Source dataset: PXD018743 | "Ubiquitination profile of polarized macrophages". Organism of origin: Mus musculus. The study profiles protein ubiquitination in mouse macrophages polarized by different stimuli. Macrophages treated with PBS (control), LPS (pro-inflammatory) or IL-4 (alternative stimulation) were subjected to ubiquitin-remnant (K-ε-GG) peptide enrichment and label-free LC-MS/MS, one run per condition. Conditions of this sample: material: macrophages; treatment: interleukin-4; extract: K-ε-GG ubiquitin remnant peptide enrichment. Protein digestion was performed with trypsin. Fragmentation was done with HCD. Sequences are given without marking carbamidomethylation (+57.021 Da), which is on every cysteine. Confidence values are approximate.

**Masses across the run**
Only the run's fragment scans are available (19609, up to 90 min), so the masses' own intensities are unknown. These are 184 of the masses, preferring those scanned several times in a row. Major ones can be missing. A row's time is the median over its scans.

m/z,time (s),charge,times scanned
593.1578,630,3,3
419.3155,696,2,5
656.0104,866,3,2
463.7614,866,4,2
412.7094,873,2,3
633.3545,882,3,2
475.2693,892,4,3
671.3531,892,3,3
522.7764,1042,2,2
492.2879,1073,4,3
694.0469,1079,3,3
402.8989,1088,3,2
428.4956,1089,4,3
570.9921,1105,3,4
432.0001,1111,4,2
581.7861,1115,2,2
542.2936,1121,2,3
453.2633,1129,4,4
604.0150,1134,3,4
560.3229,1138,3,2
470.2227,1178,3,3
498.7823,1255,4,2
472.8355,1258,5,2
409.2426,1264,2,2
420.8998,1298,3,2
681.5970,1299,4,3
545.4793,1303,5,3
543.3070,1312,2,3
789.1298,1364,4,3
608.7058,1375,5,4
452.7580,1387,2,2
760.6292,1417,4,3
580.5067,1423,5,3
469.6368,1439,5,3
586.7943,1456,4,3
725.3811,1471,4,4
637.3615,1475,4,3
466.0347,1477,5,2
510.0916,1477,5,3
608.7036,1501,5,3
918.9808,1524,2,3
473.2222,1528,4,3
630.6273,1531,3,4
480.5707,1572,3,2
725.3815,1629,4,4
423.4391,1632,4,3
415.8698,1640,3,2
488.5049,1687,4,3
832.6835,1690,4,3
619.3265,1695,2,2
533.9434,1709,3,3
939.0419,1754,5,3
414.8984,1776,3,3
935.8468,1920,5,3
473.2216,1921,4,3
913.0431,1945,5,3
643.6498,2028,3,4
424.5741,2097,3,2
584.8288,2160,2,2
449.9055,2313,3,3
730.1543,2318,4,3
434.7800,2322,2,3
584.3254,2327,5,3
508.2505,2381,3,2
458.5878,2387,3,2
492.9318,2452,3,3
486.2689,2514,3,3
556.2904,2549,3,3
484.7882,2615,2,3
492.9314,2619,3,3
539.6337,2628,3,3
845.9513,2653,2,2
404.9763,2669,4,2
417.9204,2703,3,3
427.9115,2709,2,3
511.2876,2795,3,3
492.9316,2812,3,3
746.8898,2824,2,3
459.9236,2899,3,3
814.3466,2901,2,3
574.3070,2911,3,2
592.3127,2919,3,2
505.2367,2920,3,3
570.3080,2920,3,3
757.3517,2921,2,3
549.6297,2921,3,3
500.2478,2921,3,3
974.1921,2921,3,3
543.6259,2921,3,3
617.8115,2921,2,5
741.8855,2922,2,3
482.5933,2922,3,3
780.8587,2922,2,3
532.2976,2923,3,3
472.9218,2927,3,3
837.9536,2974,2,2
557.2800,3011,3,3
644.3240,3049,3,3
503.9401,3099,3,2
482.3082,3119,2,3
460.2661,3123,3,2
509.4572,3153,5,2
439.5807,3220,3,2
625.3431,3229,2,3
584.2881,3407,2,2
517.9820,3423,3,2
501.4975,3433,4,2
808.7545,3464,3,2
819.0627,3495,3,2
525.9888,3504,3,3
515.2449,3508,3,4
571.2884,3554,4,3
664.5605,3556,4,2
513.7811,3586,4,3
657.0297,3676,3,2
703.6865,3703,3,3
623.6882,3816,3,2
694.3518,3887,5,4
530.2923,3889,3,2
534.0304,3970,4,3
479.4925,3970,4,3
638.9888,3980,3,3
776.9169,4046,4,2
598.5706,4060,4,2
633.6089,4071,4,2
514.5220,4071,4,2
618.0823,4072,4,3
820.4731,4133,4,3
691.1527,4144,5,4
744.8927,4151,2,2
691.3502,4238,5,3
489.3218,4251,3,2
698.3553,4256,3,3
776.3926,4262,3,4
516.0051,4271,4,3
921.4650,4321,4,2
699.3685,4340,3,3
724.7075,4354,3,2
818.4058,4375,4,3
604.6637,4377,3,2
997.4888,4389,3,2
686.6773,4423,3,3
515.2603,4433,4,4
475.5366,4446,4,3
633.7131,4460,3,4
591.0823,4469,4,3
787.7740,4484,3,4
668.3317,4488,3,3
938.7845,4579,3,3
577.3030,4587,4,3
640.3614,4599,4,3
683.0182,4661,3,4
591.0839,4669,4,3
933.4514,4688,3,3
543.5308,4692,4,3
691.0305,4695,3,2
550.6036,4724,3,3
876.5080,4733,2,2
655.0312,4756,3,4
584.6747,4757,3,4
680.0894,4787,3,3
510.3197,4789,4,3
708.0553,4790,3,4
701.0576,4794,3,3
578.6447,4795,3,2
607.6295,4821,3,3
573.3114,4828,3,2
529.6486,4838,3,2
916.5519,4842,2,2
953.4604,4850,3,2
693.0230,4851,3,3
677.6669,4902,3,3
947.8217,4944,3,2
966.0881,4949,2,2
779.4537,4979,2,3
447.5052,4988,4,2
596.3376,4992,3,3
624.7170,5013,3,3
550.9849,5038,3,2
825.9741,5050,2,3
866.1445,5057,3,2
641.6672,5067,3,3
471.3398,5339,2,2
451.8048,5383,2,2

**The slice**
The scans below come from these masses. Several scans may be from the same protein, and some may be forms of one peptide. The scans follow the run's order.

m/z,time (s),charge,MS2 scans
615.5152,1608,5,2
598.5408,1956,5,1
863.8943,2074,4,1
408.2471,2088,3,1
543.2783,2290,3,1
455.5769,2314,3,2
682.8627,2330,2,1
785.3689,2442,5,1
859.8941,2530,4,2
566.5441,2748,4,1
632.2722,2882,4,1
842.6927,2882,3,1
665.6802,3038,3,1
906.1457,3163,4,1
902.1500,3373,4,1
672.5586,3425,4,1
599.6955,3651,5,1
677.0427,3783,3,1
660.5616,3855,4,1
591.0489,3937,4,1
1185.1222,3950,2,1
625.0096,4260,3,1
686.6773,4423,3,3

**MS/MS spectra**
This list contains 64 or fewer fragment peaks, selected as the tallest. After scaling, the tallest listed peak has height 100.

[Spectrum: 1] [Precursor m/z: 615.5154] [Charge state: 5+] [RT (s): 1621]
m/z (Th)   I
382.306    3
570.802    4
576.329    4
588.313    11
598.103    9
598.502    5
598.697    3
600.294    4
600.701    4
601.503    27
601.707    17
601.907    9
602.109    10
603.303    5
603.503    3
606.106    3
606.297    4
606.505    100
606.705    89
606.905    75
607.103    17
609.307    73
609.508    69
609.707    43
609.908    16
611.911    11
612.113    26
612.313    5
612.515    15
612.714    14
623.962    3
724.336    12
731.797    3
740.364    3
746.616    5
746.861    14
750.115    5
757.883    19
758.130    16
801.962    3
Peptide: none found

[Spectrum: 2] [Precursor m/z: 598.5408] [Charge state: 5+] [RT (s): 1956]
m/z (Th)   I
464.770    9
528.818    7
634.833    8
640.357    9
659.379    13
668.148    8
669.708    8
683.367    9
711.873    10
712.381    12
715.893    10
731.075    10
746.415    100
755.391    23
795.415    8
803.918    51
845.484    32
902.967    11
Peptide: no reliable match

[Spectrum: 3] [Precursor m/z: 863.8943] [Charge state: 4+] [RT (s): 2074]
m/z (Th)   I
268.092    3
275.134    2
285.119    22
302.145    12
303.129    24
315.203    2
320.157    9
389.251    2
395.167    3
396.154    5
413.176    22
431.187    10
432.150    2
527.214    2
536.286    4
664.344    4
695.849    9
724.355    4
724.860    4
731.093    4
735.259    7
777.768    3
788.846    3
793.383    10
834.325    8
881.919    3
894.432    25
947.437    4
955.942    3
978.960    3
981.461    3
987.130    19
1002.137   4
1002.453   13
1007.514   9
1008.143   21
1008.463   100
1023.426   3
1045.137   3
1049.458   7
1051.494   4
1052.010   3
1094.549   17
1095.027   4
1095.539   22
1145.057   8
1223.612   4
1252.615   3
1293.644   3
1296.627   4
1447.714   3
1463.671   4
Peptide: SNTQPSSCSSEVSKPDGAGEGPAQSLTEQM[Oxidation]K[GG]K [high]
From: Sequestosome-1 (Sqstm1, Q64337)
Explained peaks: {"y6": 894.43, "b3": 303.13, "b3-H2O": 285.12, "b4-H2O": 413.18, "y8": 1094.55, "y5": 793.38, "b4": 431.19, "y7": 1007.51, "y11^2": 695.85, "y20^2": 1095.03, "y3": 536.29, "y4": 664.34, "y12^2 isotope": 724.86, "y12^2": 724.36, "y18-NH3^2": 978.96, "b21-NH3^2": 1023.43, "y10": 1293.64, "y12": 1447.71, "b15^2": 788.85, "int PSSC": 432.15, "y2": 389.25, "a3": 275.13, "int VSK": 315.20}

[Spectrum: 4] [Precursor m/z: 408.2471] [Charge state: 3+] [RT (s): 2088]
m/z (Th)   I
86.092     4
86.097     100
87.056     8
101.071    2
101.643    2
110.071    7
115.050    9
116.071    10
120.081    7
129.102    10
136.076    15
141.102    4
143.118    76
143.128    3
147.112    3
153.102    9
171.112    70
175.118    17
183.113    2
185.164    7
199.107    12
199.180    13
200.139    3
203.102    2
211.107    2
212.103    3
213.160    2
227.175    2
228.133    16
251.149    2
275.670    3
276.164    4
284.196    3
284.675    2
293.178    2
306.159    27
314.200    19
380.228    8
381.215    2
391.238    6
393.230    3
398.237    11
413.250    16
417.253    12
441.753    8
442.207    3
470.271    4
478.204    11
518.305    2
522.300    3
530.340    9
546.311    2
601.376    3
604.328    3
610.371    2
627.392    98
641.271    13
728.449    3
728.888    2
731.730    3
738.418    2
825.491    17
Peptide: AVLNPTPIK[GG]R [high]
From: Rho-related GTP-binding protein RhoG (Rhog, P84096)
Explained peaks: {"imm L/I": 86.10, "y4": 627.39, "a2": 143.12, "b2": 171.11, "y4^2": 314.20, "y1": 175.12, "y6": 825.49, "y6^2": 413.25, "int LN": 228.13, "y2": 417.25, "int PT": 199.11, "b4": 398.24, "b2-H2O": 153.10, "y3": 530.34, "imm N": 87.06, "b4-H2O": 380.23, "int VL-CO": 185.16, "y7^2": 470.27, "b3": 284.20, "int LN-CO": 200.14, "int NP": 212.10, "y4-NH3": 610.37, "b4-NH3": 381.22, "y8-NH3^2": 518.31, "int VL": 213.16}

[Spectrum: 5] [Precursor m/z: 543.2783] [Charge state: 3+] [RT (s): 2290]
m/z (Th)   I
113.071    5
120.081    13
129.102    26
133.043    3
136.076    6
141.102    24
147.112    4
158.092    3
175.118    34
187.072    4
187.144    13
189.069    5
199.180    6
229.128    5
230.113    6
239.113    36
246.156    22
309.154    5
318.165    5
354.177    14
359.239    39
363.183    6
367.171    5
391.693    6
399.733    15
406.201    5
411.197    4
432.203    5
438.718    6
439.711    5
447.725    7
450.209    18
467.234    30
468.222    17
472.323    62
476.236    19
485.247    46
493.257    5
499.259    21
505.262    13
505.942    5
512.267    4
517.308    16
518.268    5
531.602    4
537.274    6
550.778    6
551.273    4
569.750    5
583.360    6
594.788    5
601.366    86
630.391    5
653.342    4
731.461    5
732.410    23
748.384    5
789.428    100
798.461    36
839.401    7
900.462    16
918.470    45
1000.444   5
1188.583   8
Peptide: not identified

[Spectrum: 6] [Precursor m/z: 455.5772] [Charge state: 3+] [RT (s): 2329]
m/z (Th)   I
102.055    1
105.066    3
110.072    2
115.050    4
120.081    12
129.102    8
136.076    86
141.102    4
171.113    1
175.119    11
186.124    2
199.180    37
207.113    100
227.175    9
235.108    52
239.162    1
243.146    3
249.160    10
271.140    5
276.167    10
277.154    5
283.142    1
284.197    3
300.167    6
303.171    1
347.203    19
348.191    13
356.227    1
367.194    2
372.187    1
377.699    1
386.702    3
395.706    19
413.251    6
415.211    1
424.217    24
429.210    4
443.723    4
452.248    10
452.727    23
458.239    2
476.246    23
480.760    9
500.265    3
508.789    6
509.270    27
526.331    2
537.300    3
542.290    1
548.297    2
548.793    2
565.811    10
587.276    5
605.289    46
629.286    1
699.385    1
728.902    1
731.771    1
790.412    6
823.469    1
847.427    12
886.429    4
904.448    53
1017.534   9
Peptide: AYLLGK[GG]EEATR [high]
From: Sequestosome-1 (Sqstm1, Q64337)
Explained peaks: {"a2": 207.11, "imm Y": 136.08, "y7": 904.45, "b2": 235.11, "y5": 605.29, "int LL-CO": 199.18, "y8^2": 509.27, "y6^2": 424.22, "y4": 476.25, "y7^2": 452.73, "y3": 347.20, "b3": 348.19, "y6": 847.43, "y1": 175.12, "int YL-CO": 249.16, "y9^2": 565.81, "y2": 276.17, "int LL": 227.18, "y8": 1017.53, "int LGK[GG]": 413.25, "int GK[GG]": 300.17, "y5-H2O": 587.28, "int YL": 277.15, "y7-H2O^2": 443.72, "int GK[GG]E": 429.21, "y7-H2O": 886.43, "y8-H2O^2": 500.27, "int LLG": 284.20, "y4-H2O": 458.24, "int LLGK[GG]": 526.33, "int LG": 171.11, "int LGK[GG]E": 542.29, "imm E": 102.06, "int K[GG]E": 372.19, "y6-H2O^2": 415.21}

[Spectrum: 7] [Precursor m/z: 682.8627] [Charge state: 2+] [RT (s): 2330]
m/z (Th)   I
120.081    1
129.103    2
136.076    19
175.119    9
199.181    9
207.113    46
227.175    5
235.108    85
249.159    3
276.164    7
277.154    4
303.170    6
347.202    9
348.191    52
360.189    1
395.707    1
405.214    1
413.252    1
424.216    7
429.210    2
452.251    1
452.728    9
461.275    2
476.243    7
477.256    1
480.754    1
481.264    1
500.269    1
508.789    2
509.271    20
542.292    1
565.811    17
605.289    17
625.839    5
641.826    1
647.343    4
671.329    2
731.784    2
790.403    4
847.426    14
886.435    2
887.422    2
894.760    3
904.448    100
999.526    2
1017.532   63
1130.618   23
The same neutral mass as scan 6, at another charge and at about the same time. The peaks in common include scan 6's y5, y6, y6^2, y7, y7^2, y8, y8^2 and y9^2.
Peptide: AYLLGK[GG]EEATR [high]
From: Sequestosome-1 (Sqstm1, Q64337)
Explained peaks: {"y7": 904.45, "b2": 235.11, "y8": 1017.53, "b3": 348.19, "a2": 207.11, "y9": 1130.62, "y8^2": 509.27, "imm Y": 136.08, "y5": 605.29, "y9^2": 565.81, "y6": 847.43, "y3": 347.20, "int LL-CO": 199.18, "y1": 175.12, "y7^2": 452.73, "y4": 476.24, "y6^2": 424.22, "y2": 276.16, "int LL": 227.18, "y10^2": 647.34, "int YL": 277.15, "int YL-CO": 249.16, "y7-NH3": 887.42, "y7-H2O": 886.44, "b4": 461.28, "int GK[GG]E": 429.21, "y8-H2O": 999.53, "int LGK[GG]": 413.25, "y8-H2O^2": 500.27, "int LGK[GG]E": 542.29}

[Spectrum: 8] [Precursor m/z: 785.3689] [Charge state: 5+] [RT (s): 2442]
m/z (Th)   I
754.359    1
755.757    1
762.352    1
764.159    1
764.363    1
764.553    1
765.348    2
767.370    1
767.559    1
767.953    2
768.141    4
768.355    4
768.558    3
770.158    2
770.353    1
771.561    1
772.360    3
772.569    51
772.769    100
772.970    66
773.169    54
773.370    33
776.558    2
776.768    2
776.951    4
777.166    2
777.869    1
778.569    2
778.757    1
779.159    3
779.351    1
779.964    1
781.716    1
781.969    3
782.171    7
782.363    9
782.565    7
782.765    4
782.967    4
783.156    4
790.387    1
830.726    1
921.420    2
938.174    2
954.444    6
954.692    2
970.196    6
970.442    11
Peptide: no reliable match

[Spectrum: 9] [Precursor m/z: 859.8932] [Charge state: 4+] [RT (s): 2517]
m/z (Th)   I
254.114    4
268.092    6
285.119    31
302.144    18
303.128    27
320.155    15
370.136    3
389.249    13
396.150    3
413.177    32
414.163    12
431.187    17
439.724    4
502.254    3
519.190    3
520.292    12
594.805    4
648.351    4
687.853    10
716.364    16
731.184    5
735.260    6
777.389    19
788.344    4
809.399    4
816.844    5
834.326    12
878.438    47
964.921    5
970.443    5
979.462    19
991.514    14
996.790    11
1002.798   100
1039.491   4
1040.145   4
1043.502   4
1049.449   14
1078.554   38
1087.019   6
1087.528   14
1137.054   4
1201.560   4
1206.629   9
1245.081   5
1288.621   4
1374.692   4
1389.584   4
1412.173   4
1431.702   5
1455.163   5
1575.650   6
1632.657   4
Against scan 3, this peptide measures about 16.00 Da lighter. The peaks in common include that scan's b3, b4 and y2. Moved by the same mass: scan 3's y3 to 520.29, y4 to 648.35, y5 to 777.39, y6 to 878.44, y7 to 991.51.
Peptide: SNTQPSSCSSEVSKPDGAGEGPAQSLTEQMK[GG]K [high]
From: Sequestosome-1 (Sqstm1, Q64337)
Explained peaks: {"y28^3": 1002.80, "y6": 878.44, "y8": 1078.55, "b4-H2O": 413.18, "b3-H2O": 285.12, "b3": 303.13, "y18^2": 979.46, "y5": 777.39, "b4": 431.19, "y12^2": 716.36, "y20^2 isotope": 1087.53, "y7": 991.51, "y2": 389.25, "b4-NH3": 414.16, "y3": 520.29, "y11^2": 687.85, "y9": 1206.63, "y20^2": 1087.02, "y27^3": 970.44, "y27^2": 1455.16, "y12": 1431.70, "y11": 1374.69, "y19^2": 1043.50, "y14^2": 809.40, "y9-H2O^2": 594.81, "y6^2": 439.72, "y4": 648.35}

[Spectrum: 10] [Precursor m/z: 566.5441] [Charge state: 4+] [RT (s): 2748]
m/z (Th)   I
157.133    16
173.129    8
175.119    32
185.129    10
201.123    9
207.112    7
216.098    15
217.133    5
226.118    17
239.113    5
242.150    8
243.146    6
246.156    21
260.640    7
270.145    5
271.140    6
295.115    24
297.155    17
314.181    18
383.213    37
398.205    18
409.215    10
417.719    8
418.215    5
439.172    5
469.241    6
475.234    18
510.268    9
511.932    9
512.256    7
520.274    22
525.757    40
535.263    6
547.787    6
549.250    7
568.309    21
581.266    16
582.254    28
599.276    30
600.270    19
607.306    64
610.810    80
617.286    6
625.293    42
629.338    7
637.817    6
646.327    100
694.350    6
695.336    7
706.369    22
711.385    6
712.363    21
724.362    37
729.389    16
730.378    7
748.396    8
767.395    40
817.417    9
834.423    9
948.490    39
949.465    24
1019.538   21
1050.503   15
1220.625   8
Peptide: QSVTNSIK[GG]AGLTDQVSHHAR [high]
From: Atlastin-2 (Atl2, Q6PA06)
Explained peaks: {"y12^2": 646.33, "y11^2": 610.81, "y5": 607.31, "y13^2": 767.40, "y9^2": 525.76, "y3": 383.21, "y1": 175.12, "b6-H2O": 599.28, "y8": 949.47, "y4": 520.27, "y6": 706.37, "y19^3": 712.36, "y2": 246.16, "b6-NH3": 600.27, "y8^2": 475.23, "b4-H2O": 398.21, "int K[GG]A": 314.18, "b3-H2O": 297.16, "y9": 1050.50, "b2": 216.10, "y7": 834.42, "int VT": 201.12, "y7-NH3": 817.42, "y13^3": 511.93, "int AGL": 242.15, "int VT-CO": 173.13, "y11": 1220.63, "y7^2": 417.72, "b7": 730.38, "y4^2": 260.64, "b6": 617.29, "y12-NH3^2": 637.82}

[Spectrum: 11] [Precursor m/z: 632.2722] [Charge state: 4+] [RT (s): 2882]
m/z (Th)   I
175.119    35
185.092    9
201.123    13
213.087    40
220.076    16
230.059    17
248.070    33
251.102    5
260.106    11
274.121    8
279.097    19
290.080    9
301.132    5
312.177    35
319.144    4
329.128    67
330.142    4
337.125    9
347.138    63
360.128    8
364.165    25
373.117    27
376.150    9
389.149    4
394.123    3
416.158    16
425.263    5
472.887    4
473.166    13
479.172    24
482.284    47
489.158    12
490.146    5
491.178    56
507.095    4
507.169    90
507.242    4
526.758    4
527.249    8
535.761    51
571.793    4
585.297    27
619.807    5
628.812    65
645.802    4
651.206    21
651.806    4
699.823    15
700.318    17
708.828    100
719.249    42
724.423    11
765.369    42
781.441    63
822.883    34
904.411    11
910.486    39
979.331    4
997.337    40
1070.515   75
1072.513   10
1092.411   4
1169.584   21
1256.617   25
Peptide: CSVCPDYDLCSVCEGK[GG]GLHR [high]
From: Sequestosome-1 (Sqstm1, Q64337)
Explained peaks: {"y11^2": 708.83, "b4": 507.17, "y8": 1070.52, "b3-H2O": 329.13, "y10^2": 628.81, "y6": 781.44, "b3": 347.14, "int PDYD": 491.18, "y8^2": 535.76, "y4": 482.28, "y12^2": 765.37, "b6": 719.25, "int PD": 213.09, "b8": 997.34, "y7": 910.49, "y1": 175.12, "y2": 312.18, "y13^2": 822.88, "b2": 248.07, "y9^2": 585.30, "int CPD": 373.12, "y10": 1256.62, "a4": 479.17, "y9": 1169.58, "int DY": 279.10, "y11-NH3^2": 700.32, "b2-H2O": 230.06, "a2": 220.08, "y11-H2O^2": 699.82, "b4-H2O": 489.16, "y14^2": 904.41, "y5": 724.42, "int VC": 260.11, "int CE": 290.08, "int PD-CO": 185.09, "int PDY": 376.15, "int LC": 274.12, "y8-NH3^2": 527.25, "y10-H2O^2": 619.81, "y3": 425.26, "int DY-CO": 251.10, "a3": 319.14, "y8-H2O^2": 526.76, "int DLC": 389.15, "b8-H2O": 979.33, "b9-H2O": 1092.41, "y11^3": 472.89, "int DYD": 394.12}

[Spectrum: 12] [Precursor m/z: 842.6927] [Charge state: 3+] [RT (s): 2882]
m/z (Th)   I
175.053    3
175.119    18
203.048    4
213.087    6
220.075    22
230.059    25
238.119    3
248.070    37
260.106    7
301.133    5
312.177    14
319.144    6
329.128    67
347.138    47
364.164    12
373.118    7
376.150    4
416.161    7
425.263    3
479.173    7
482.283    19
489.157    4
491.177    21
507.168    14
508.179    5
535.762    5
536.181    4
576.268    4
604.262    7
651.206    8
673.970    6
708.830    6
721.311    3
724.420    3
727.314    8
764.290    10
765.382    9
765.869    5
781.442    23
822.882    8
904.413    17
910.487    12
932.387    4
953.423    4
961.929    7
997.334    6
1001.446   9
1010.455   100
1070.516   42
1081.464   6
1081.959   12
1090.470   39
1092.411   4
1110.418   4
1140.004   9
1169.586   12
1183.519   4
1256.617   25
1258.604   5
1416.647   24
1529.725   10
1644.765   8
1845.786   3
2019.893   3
The same neutral mass as scan 11, at another charge and at about the same time. Recurring here: scan 11's y7, y8, y8^2, y9, y10, y11^2, y13^2 and y14^2.
Peptide: CSVCPDYDLCSVCEGK[GG]GLHR [high]
From: Sequestosome-1 (Sqstm1, Q64337)
Explained peaks: {"y16^2": 1010.46, "b3-H2O": 329.13, "b3": 347.14, "y8": 1070.52, "y17^2": 1090.47, "b2": 248.07, "y10": 1256.62, "b2-H2O": 230.06, "y11": 1416.65, "y6": 781.44, "a2": 220.08, "int PDYD": 491.18, "y4": 482.28, "y1": 175.12, "y14^2": 904.41, "b4": 507.17, "y2": 312.18, "y7": 910.49, "y17-NH3^2": 1081.96, "y9": 1169.59, "int PDYDLC": 764.29, "y12": 1529.73, "y18^2": 1140.00, "y16-H2O^2": 1001.45, "y13^2": 822.88, "y17^3": 727.31, "y13": 1644.77, "int CPD": 373.12, "int PDYDL": 604.26, "int VC": 260.11, "y15^2": 961.93, "a4": 479.17, "y11^2": 708.83, "y17-H2O^2": 1081.46, "int PD": 213.09, "b8": 997.33, "a3": 319.14, "y8^2": 535.76, "int PDY": 376.15, "b4-H2O": 489.16, "b9": 1110.42, "y15-NH3^2": 953.42, "b9-H2O": 1092.41, "y19^2": 1183.52, "int CPDY": 536.18, "y5": 724.42, "y3": 425.26, "y16": 2019.89}

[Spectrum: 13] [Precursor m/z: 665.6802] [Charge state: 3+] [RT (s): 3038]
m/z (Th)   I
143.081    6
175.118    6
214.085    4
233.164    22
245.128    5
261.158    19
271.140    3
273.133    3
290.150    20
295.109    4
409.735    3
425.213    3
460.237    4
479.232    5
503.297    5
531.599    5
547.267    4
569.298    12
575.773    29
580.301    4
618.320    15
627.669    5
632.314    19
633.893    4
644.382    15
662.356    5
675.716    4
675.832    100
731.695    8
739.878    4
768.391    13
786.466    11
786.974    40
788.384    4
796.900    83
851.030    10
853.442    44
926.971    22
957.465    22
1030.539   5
Peptide: AAFLK[GG]SIGCDRPINYR [high]
From: Prostaglandin reductase-3 (Ptgr3, Q8BGC4)
Explained peaks: {"y11^2": 675.83, "y12^2": 796.90, "y13^2": 853.44, "y9^2": 575.77, "y14^2": 926.97, "int FL-CO": 233.16, "b3": 290.15, "int FL": 261.16, "y10^2": 632.31, "y14^3": 618.32, "y13^3": 569.30, "y1": 175.12, "b2": 143.08, "y5": 662.36, "int FLK[GG]": 503.30, "y12-NH3^2": 788.38, "y8^2": 547.27, "y6^2": 409.74}

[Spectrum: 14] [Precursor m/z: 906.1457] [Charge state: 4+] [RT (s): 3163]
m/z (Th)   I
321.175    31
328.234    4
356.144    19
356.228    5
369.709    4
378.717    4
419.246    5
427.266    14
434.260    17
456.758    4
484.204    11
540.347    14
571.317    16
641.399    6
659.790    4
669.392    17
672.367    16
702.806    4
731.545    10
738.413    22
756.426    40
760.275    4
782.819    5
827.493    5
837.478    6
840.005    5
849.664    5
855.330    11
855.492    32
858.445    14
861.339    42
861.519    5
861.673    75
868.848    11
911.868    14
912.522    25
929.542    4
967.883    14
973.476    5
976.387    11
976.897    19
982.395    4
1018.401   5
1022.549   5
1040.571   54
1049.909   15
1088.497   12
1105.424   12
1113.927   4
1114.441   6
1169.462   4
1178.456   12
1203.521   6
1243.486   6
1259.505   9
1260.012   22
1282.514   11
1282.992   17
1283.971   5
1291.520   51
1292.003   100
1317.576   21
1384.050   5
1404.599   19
Peptide: K[GG]IALESVGQPEEQM[Oxidation]ESGNCSGGDDDWTHLSSK [high]
From: Sequestosome-1 (Sqstm1, Q64337)
Explained peaks: {"y23^3 isotope": 861.67, "b9": 1040.57, "y23^2": 1291.52, "y23^3": 861.34, "b6": 756.43, "b7": 855.49, "y3": 321.18, "b8": 912.52, "y23-CH4SO^2 isotope": 1260.01, "b6-H2O": 738.41, "y12": 1317.58, "y18^2 isotope": 976.90, "int PEE": 356.14, "y13": 1404.60, "b5": 669.39, "y23-NH3^2": 1282.99, "y4": 434.26, "y6": 672.37, "y5": 571.32, "y19^2": 1049.91, "b4": 540.35, "y17^2": 911.87, "y18-NH3^2": 967.88, "y7": 858.45, "b3": 427.27, "y9": 1088.50, "y20-NH3^2": 1105.42, "y21^2": 1178.46, "int QPEE": 484.20, "y23-H2O^2": 1282.51, "y18^2": 976.39, "y23-CH4SO^2": 1259.51, "b7-H2O": 837.48, "y10": 1203.52, "a5": 641.40, "b9-H2O": 1022.55, "y25^2": 1384.05, "y14^2": 782.82, "a7": 827.49, "b7-H2O^2": 419.25, "b2": 356.23, "y8": 973.48, "b6^2": 378.72, "y21-H2O^2": 1169.46, "a2": 328.23, "b8^2": 456.76, "int PEEQM[Oxidation]E": 760.28, "y20^2": 1113.93, "y13^2": 702.81, "b6-H2O^2": 369.71}

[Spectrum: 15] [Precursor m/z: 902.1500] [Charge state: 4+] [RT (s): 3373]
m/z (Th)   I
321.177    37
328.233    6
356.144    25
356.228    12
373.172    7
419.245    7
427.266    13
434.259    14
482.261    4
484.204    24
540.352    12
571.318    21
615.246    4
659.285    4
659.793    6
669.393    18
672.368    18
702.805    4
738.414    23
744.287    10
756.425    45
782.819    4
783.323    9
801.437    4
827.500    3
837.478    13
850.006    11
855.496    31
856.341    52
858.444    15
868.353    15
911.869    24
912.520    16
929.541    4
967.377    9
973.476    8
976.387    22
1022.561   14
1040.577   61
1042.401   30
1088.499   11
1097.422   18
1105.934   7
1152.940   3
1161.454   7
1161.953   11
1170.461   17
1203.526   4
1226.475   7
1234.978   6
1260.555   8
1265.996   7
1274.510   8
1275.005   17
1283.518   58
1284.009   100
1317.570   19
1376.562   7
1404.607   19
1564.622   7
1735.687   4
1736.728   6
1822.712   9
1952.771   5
Relative to scan 14, the neutral mass is about 15.98 Da lighter. Shared peaks include scan 14's y9, y10, y12, y13, y13^2, y14^2, y17^2 and y18^2. Shifted by that mass, divided by the ion's charge: that scan's y20^2 to 1105.93, y21^2 to 1170.46, y23^2 to 1283.52.
Peptide: K[GG]IALESVGQPEEQMESGNCSGGDDDWTHLSSK [high]
From: Sequestosome-1 (Sqstm1, Q64337)
Explained peaks: {"y23^2 isotope": 1284.01, "b9": 1040.58, "y23^2": 1283.52, "b6": 756.43, "y3": 321.18, "b7": 855.50, "int PEE": 356.14, "int QPEE": 484.20, "y17^2": 911.87, "b6-H2O": 738.41, "y18^2": 976.39, "y5": 571.32, "y13": 1404.61, "y12": 1317.57, "y6": 672.37, "b5": 669.39, "y20-NH3^2": 1097.42, "y21^2": 1170.46, "y23-NH3^2": 1275.01, "b8": 912.52, "y7": 858.44, "y16^2": 868.35, "y4": 434.26, "b9-H2O": 1022.56, "b3": 427.27, "b7-H2O": 837.48, "b4": 540.35, "b2": 356.23, "y21-NH3^2": 1161.95, "y9": 1088.50, "int PEEQME": 744.29, "y17": 1822.71, "y18-H2O^2": 967.38, "y8": 973.48, "y11": 1260.56, "y23-H2O^2": 1274.51, "y22-NH3^2": 1226.48, "int ESVG": 373.17, "b7-H2O^2": 419.25, "y14": 1564.62, "y20^2": 1105.93, "y21-H2O^2": 1161.45, "a2": 328.23, "y22^2": 1234.98, "y14^2": 782.82, "int PEEQM": 615.25, "y10": 1203.53, "y12^2": 659.29, "y16": 1735.69, "y13^2": 702.81, "a7": 827.50}

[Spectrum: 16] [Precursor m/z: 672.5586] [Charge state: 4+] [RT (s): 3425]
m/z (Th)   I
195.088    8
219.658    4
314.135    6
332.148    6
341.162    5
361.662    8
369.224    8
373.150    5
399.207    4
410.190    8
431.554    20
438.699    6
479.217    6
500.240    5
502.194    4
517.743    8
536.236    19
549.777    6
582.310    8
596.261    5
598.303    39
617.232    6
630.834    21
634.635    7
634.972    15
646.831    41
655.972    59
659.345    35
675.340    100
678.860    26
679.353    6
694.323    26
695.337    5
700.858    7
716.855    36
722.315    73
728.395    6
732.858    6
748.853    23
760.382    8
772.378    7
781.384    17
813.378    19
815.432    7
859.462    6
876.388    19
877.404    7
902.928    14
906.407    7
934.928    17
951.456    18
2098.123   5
Peptide: HGHFGWPGWEM[Oxidation]GPPGNW[Dioxidation]SPRPPR [medium]
From: Sequestosome-1 (Sqstm1, Q64337), if the peptide is right
Explained peaks: {"y12^2": 675.34, "b6": 722.32, "y17^3": 655.97, "y11^2": 646.83, "y10^2": 598.30, "y13-CH4SO^2": 716.86, "a6": 694.32, "y13^2": 748.85, "y11^3": 431.55, "b8": 876.39, "y14^2": 813.38, "b5": 536.24, "y16^2": 934.93, "y14-CH4SO^2": 781.38, "y16-CH4SO^2": 902.93, "y3": 369.22, "b7^2": 410.19, "b2": 195.09, "b6^2": 361.66, "y15^2": 906.41, "b3-H2O": 314.14, "y9^2": 549.78, "b4": 479.22, "b3": 332.15, "b8^2": 438.70, "int GWE": 373.15, "int GWP": 341.16, "b10^2": 596.26, "y10^3": 399.21}

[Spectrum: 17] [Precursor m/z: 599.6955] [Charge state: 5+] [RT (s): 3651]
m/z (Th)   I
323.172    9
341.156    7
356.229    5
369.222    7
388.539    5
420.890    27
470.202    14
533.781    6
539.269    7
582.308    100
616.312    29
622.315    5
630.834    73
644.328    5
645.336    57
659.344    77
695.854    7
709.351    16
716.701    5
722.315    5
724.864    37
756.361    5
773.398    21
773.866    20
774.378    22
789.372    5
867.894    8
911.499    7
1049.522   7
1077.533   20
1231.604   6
Peptide: LK[GG]HGHFGWPGWEMGPPGNWSPRPPR [fairly high]
From: Sequestosome-1 (Sqstm1, Q64337)
Explained peaks: {"y10^2": 582.31, "y12^2": 659.34, "y11^2": 630.83, "y13^2": 724.86, "b10^2": 616.31, "y11^3": 420.89, "b12^2": 773.87, "b8": 1077.53, "b11^2": 709.35, "int PGWE": 470.20, "b14^2": 867.89, "y3": 369.22, "b8^2": 539.27, "y9-NH3": 1049.52, "y9^2": 533.78, "b10": 1231.60, "y14^2": 789.37, "y10^3": 388.54, "y11-NH3^2": 622.32, "b2": 356.23}

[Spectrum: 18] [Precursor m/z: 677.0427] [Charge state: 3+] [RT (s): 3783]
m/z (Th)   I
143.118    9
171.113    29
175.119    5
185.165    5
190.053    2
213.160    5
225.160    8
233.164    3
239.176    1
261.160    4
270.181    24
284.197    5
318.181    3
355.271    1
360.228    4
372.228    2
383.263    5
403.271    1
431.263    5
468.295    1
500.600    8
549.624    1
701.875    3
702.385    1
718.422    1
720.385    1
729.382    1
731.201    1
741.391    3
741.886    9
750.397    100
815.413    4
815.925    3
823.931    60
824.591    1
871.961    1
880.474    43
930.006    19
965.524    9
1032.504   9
Peptide: VAVLFPTLRPGGFQAHYR [fairly high]
From: Sequestosome-1 (Sqstm1, Q64337)
Explained peaks: {"y13^2": 750.40, "y14^2": 823.93, "y15^2": 880.47, "b2": 171.11, "b3": 270.18, "y16^2": 930.01, "a2": 143.12, "y13-NH3^2": 741.89, "y9": 1032.50, "y17^2": 965.52, "int VL": 213.16, "int AVLF": 431.26, "int VL-CO": 185.17, "b4": 383.26, "y1": 175.12, "int AVL": 284.20, "y14-NH3^2": 815.41, "int VLF": 360.23, "int LF": 261.16, "y13-H2O^2": 741.39, "y12^2": 701.88, "int LF-CO": 233.16, "y15-NH3^2": 871.96, "a4": 355.27, "int PTLR": 468.30}

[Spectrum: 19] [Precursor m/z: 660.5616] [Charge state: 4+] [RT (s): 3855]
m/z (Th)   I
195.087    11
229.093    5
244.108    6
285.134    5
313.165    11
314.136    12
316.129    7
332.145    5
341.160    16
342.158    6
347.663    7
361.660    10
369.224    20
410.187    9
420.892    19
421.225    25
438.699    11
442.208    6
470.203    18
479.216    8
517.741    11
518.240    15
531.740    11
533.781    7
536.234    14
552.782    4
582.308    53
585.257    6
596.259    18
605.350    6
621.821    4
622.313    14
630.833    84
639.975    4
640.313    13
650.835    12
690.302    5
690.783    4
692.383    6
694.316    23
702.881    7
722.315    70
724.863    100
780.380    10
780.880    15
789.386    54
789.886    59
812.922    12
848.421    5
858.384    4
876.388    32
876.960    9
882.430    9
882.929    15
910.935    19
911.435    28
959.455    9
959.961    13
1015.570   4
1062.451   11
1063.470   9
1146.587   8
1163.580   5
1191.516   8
Against scan 17, this peptide measures about 355.22 Da lighter. Recurring here: that scan's y3, y9^2, y10^2, y11^2, y11^3, y13^2 and y14^2. Shifted by that mass, divided by the ion's charge: scan 17's b8 to 722.32 (b6 here), b8^2 to 361.66 (b6^2 here), b10 to 876.39 (b8 here), b10^2 to 438.70 (b8^2 here), b11^2 to 531.74 (b9^2 here).
Peptide: HGHFGWPGWEMGPPGNWSPRPPR [high]
From: Sequestosome-1 (Sqstm1, Q64337)
Explained peaks: {"y13^2": 724.86, "y11^2": 630.83, "b6": 722.32, "y14^2 isotope": 789.89, "y14^2": 789.39, "y10^2": 582.31, "b8": 876.39, "y16^2 isotope": 911.44, "y11^3 isotope": 421.23, "a6": 694.32, "y3": 369.22, "y11^3": 420.89, "y16^2": 910.94, "int PGWE": 470.20, "b10^2": 596.26, "int GWP": 341.16, "y15^2 isotope": 882.93, "y14-NH3^2": 780.88, "y11-NH3^2": 622.31, "b5": 536.23, "y17^2 isotope": 959.96, "y12-NH3^2": 650.84, "b3-H2O": 314.14, "b2": 195.09, "b9^2": 531.74, "b8^2": 438.70, "y14-H2O^2": 780.38, "b6^2": 361.66, "y15^2": 882.43, "y17^2": 959.46, "b7^2": 410.19, "b10": 1191.52, "y10-NH3": 1146.59, "b4": 479.22, "int WE": 316.13, "y9^2": 533.78, "y6-NH3": 692.38, "y5-NH3": 605.35, "int GW": 244.11, "int GHF": 342.16, "b3": 332.15, "int HF": 285.13, "y17^3": 639.98, "y11-H2O^2": 621.82, "b8-H2O": 858.38}

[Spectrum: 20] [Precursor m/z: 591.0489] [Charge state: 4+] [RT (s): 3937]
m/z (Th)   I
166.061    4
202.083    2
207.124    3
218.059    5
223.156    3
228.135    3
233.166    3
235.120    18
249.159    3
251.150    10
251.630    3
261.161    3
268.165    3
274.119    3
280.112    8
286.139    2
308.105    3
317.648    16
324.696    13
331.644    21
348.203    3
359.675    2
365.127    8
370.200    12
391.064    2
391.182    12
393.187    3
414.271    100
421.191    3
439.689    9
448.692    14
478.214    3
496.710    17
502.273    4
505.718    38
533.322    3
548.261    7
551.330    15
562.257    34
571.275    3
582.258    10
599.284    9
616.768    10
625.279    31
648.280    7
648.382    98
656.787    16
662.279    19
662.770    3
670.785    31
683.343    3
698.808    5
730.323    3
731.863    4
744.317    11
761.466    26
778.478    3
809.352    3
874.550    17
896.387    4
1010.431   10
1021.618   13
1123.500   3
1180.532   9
Peptide: HIHNCFSNLGCFLLPHPGLK [high]
From: Atlastin-2 (Atl2, Q6PA06)
Explained peaks: {"y4": 414.27, "y6": 648.38, "b8^2": 505.72, "b9^2": 562.26, "b11^2": 670.79, "y7": 761.47, "b5^2": 331.64, "b5": 662.28, "int PH": 235.12, "b8-H2O^2": 496.71, "y8": 874.55, "y5": 551.33, "b7^2": 448.69, "y6^2": 324.70, "y9": 1021.62, "b3-H2O": 370.20, "b12^2": 744.32, "b8": 1010.43, "b10-NH3^2": 582.26, "b2": 251.15, "b10": 1180.53, "b7-H2O^2": 439.69, "int CF-CO": 280.11, "int GCF": 365.13, "int GC": 218.06, "b7": 896.39, "int FL": 261.16, "b9": 1123.50, "int FL-CO": 233.17, "int LPH": 348.20, "b6": 809.35, "int PH-CO": 207.12, "int CF": 308.11, "int PGL": 268.17, "int CFL": 421.19, "b4^2": 251.63, "a2": 223.16, "int NL": 228.14, "int LGCF": 478.21, "int SN": 202.08}

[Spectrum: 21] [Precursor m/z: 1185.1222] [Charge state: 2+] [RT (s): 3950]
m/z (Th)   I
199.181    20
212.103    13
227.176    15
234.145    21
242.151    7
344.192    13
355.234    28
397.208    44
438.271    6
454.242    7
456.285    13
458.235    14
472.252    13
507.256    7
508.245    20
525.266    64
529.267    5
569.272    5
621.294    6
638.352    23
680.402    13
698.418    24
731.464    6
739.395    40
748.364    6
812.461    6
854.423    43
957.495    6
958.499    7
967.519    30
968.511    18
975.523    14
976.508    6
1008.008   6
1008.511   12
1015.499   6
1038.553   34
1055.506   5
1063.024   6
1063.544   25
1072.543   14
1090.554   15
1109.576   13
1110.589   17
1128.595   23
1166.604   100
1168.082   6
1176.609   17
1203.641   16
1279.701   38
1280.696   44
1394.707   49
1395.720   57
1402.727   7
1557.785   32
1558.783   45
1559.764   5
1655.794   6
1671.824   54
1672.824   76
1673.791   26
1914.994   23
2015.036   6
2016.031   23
Peptide: LLQTK[GG]NYDIGAALDTIQYSK [high]
From: Sequestosome-1 (Sqstm1, Q64337)
Explained peaks: {"y11": 1166.60, "y15 isotope": 1672.82, "y4": 525.27, "y13 isotope": 1395.72, "y15": 1671.82, "y13": 1394.71, "y14 isotope": 1558.78, "y12 isotope": 1280.70, "y3": 397.21, "y7": 854.42, "y6": 739.40, "y12": 1279.70, "y9": 1038.55, "y14": 1557.79, "y8": 967.52, "b3": 355.23, "y18-NH3^2": 1063.54, "b5": 698.42, "y5": 638.35, "y19^2": 1128.60, "y2": 234.15, "y4-NH3": 508.25, "a2": 199.18, "y10 isotope": 1110.59, "precursor-NH3^2": 1176.61, "b9": 1203.64, "b8": 1090.55, "b2": 227.18, "int TK[GG]N": 458.24, "b8-H2O": 1072.54, "b7": 975.52, "b4": 456.29, "int QTK[GG]": 472.25, "y10": 1109.58, "b5-H2O": 680.40, "int TK[GG]": 344.19, "y17^2 isotope": 1008.51, "int LQ": 242.15, "y4-H2O": 507.26, "b7-NH3": 958.50, "int QTK[GG]-H2O": 454.24, "b12": 1402.73, "y17": 2015.04, "y17^2": 1008.01, "b6": 812.46, "b4-H2O": 438.27, "y16^2": 957.50, "y18-H2O^2": 1063.02}

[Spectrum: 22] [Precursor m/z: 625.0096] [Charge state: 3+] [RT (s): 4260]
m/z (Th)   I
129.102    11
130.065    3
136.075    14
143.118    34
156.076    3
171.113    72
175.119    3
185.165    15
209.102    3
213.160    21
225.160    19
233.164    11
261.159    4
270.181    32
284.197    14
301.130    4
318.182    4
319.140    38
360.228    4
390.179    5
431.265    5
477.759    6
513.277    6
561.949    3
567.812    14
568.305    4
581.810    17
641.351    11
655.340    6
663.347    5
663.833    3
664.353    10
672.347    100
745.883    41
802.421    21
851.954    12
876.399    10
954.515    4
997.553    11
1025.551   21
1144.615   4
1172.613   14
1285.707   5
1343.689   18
Relative to scan 18, this peptide measures about 156.10 Da lighter. The peaks in common include that scan's b2 and b3. Shifted by that mass, divided by the ion's charge: scan 18's y9 to 876.40 (y8 here), y13^2 to 672.35 (y12^2 here), y14^2 to 745.88 (y13^2 here), y15^2 to 802.42 (y14^2 here), y16^2 to 851.95 (y15^2 here).
Peptide: VAVLFPTLRPGGFQAHY [fairly high]
From: Sequestosome-1 (Sqstm1, Q64337)
Explained peaks: {"y12^2": 672.35, "b2": 171.11, "y13^2": 745.88, "y2": 319.14, "a2": 143.12, "b3": 270.18, "y14^2": 802.42, "int VL": 213.16, "y12": 1343.69, "int VL-CO": 185.17, "int AVL": 284.20, "imm Y": 136.08, "y15^2": 851.95, "int LF-CO": 233.16, "y8": 876.40, "y12-H2O^2": 663.35, "int AVLF": 431.27, "y3": 390.18, "int LF": 261.16, "y2-H2O": 301.13, "int VLF": 360.23, "y15^3": 568.31, "y12-NH3^2": 663.83, "int AH": 209.10}

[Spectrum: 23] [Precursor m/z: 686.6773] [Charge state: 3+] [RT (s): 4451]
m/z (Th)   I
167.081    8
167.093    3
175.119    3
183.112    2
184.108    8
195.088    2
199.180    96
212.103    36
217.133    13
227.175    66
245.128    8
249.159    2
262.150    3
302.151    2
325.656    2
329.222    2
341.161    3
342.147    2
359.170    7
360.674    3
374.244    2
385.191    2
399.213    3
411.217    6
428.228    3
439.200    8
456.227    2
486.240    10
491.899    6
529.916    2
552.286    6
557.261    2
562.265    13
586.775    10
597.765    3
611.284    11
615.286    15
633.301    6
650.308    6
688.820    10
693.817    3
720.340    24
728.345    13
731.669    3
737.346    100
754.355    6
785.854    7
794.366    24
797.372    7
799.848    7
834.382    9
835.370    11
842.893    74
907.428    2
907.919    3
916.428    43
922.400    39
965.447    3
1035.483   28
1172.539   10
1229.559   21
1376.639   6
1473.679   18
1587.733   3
Peptide: LIFPNPFGHLSDSFSHSR [high]
From: Sequestosome-1 (Sqstm1, Q64337)
Explained peaks: {"y13^2": 737.35, "a2": 199.18, "y15^2": 842.89, "b2": 227.18, "y16^2": 916.43, "y8": 922.40, "int PN": 212.10, "y9": 1035.48, "y6": 720.34, "y14^2": 794.37, "y11": 1229.56, "y13": 1473.68, "y11^2": 615.29, "int FP-CO": 217.13, "y15^3": 562.27, "y13-H2O^2": 728.35, "y16^3": 611.28, "y7": 835.37, "y4": 486.24, "y10": 1172.54, "y10^2": 586.78, "y12^2": 688.82, "y15-NH3^2": 834.38, "int PN-CO": 184.11, "int FP": 245.13, "int FPN": 359.17, "y14-NH3^2": 785.85, "y12": 1376.64, "y14": 1587.73, "y1": 175.12, "y16-NH3^2": 907.92, "y2": 262.15, "y3": 399.21, "int GH-CO": 167.09, "y6^2": 360.67, "int GH": 195.09, "y16-H2O^2": 907.43, "int PFG": 302.15, "b3": 374.24}

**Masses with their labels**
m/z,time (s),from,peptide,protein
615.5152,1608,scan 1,not assigned,-
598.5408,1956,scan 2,not assigned,-
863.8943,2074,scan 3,SNTQPSSCSSEVSKPDGAGEGPAQSLTEQM[Oxidation]K[GG]K,Sqstm1
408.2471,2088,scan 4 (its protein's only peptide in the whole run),AVLNPTPIK[GG]R,Rhog (rests on one peptide)
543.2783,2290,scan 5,not assigned,-
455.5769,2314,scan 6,AYLLGK[GG]EEATR,Sqstm1
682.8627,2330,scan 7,AYLLGK[GG]EEATR,Sqstm1
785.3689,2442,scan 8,not assigned,-
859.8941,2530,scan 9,SNTQPSSCSSEVSKPDGAGEGPAQSLTEQMK[GG]K,Sqstm1
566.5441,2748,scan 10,QSVTNSIK[GG]AGLTDQVSHHAR,Atl2
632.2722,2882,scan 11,CSVCPDYDLCSVCEGK[GG]GLHR,Sqstm1
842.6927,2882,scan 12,CSVCPDYDLCSVCEGK[GG]GLHR,Sqstm1
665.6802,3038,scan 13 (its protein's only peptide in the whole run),AAFLK[GG]SIGCDRPINYR,Ptgr3 (rests on one peptide)
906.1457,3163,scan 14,K[GG]IALESVGQPEEQM[Oxidation]ESGNCSGGDDDWTHLSSK,Sqstm1
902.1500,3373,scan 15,K[GG]IALESVGQPEEQMESGNCSGGDDDWTHLSSK,Sqstm1
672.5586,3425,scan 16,HGHFGWPGWEM[Oxidation]GPPGNW[Dioxidation]SPRPPR (uncertain),"Sqstm1, if the peptide is right"
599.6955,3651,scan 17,LK[GG]HGHFGWPGWEMGPPGNWSPRPPR,Sqstm1
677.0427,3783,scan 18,VAVLFPTLRPGGFQAHYR,Sqstm1
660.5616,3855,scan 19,HGHFGWPGWEMGPPGNWSPRPPR,Sqstm1
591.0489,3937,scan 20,HIHNCFSNLGCFLLPHPGLK,Atl2
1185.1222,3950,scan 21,LLQTK[GG]NYDIGAALDTIQYSK,Sqstm1
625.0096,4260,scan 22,VAVLFPTLRPGGFQAHY,Sqstm1
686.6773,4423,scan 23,LIFPNPFGHLSDSFSHSR,Sqstm1

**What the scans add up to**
- Scans 3, 6, 7, 9, 11, 12, 14, 15, 17, 18, 19, 21, 22 and 23: 10 peptides of Sequestosome-1 (Sqstm1, Q64337). These scans cover residues 8-18, 51-68, 142-161, 166-183, 188-212, 284-346 and 418-437 of its 442 residues. Scan 16 may belong here too.
- Scans 10 and 20: 2 peptides of Atlastin-2 (Atl2, Q6PA06). These scans cover residues 283-302 and 560-579 of its 583 residues.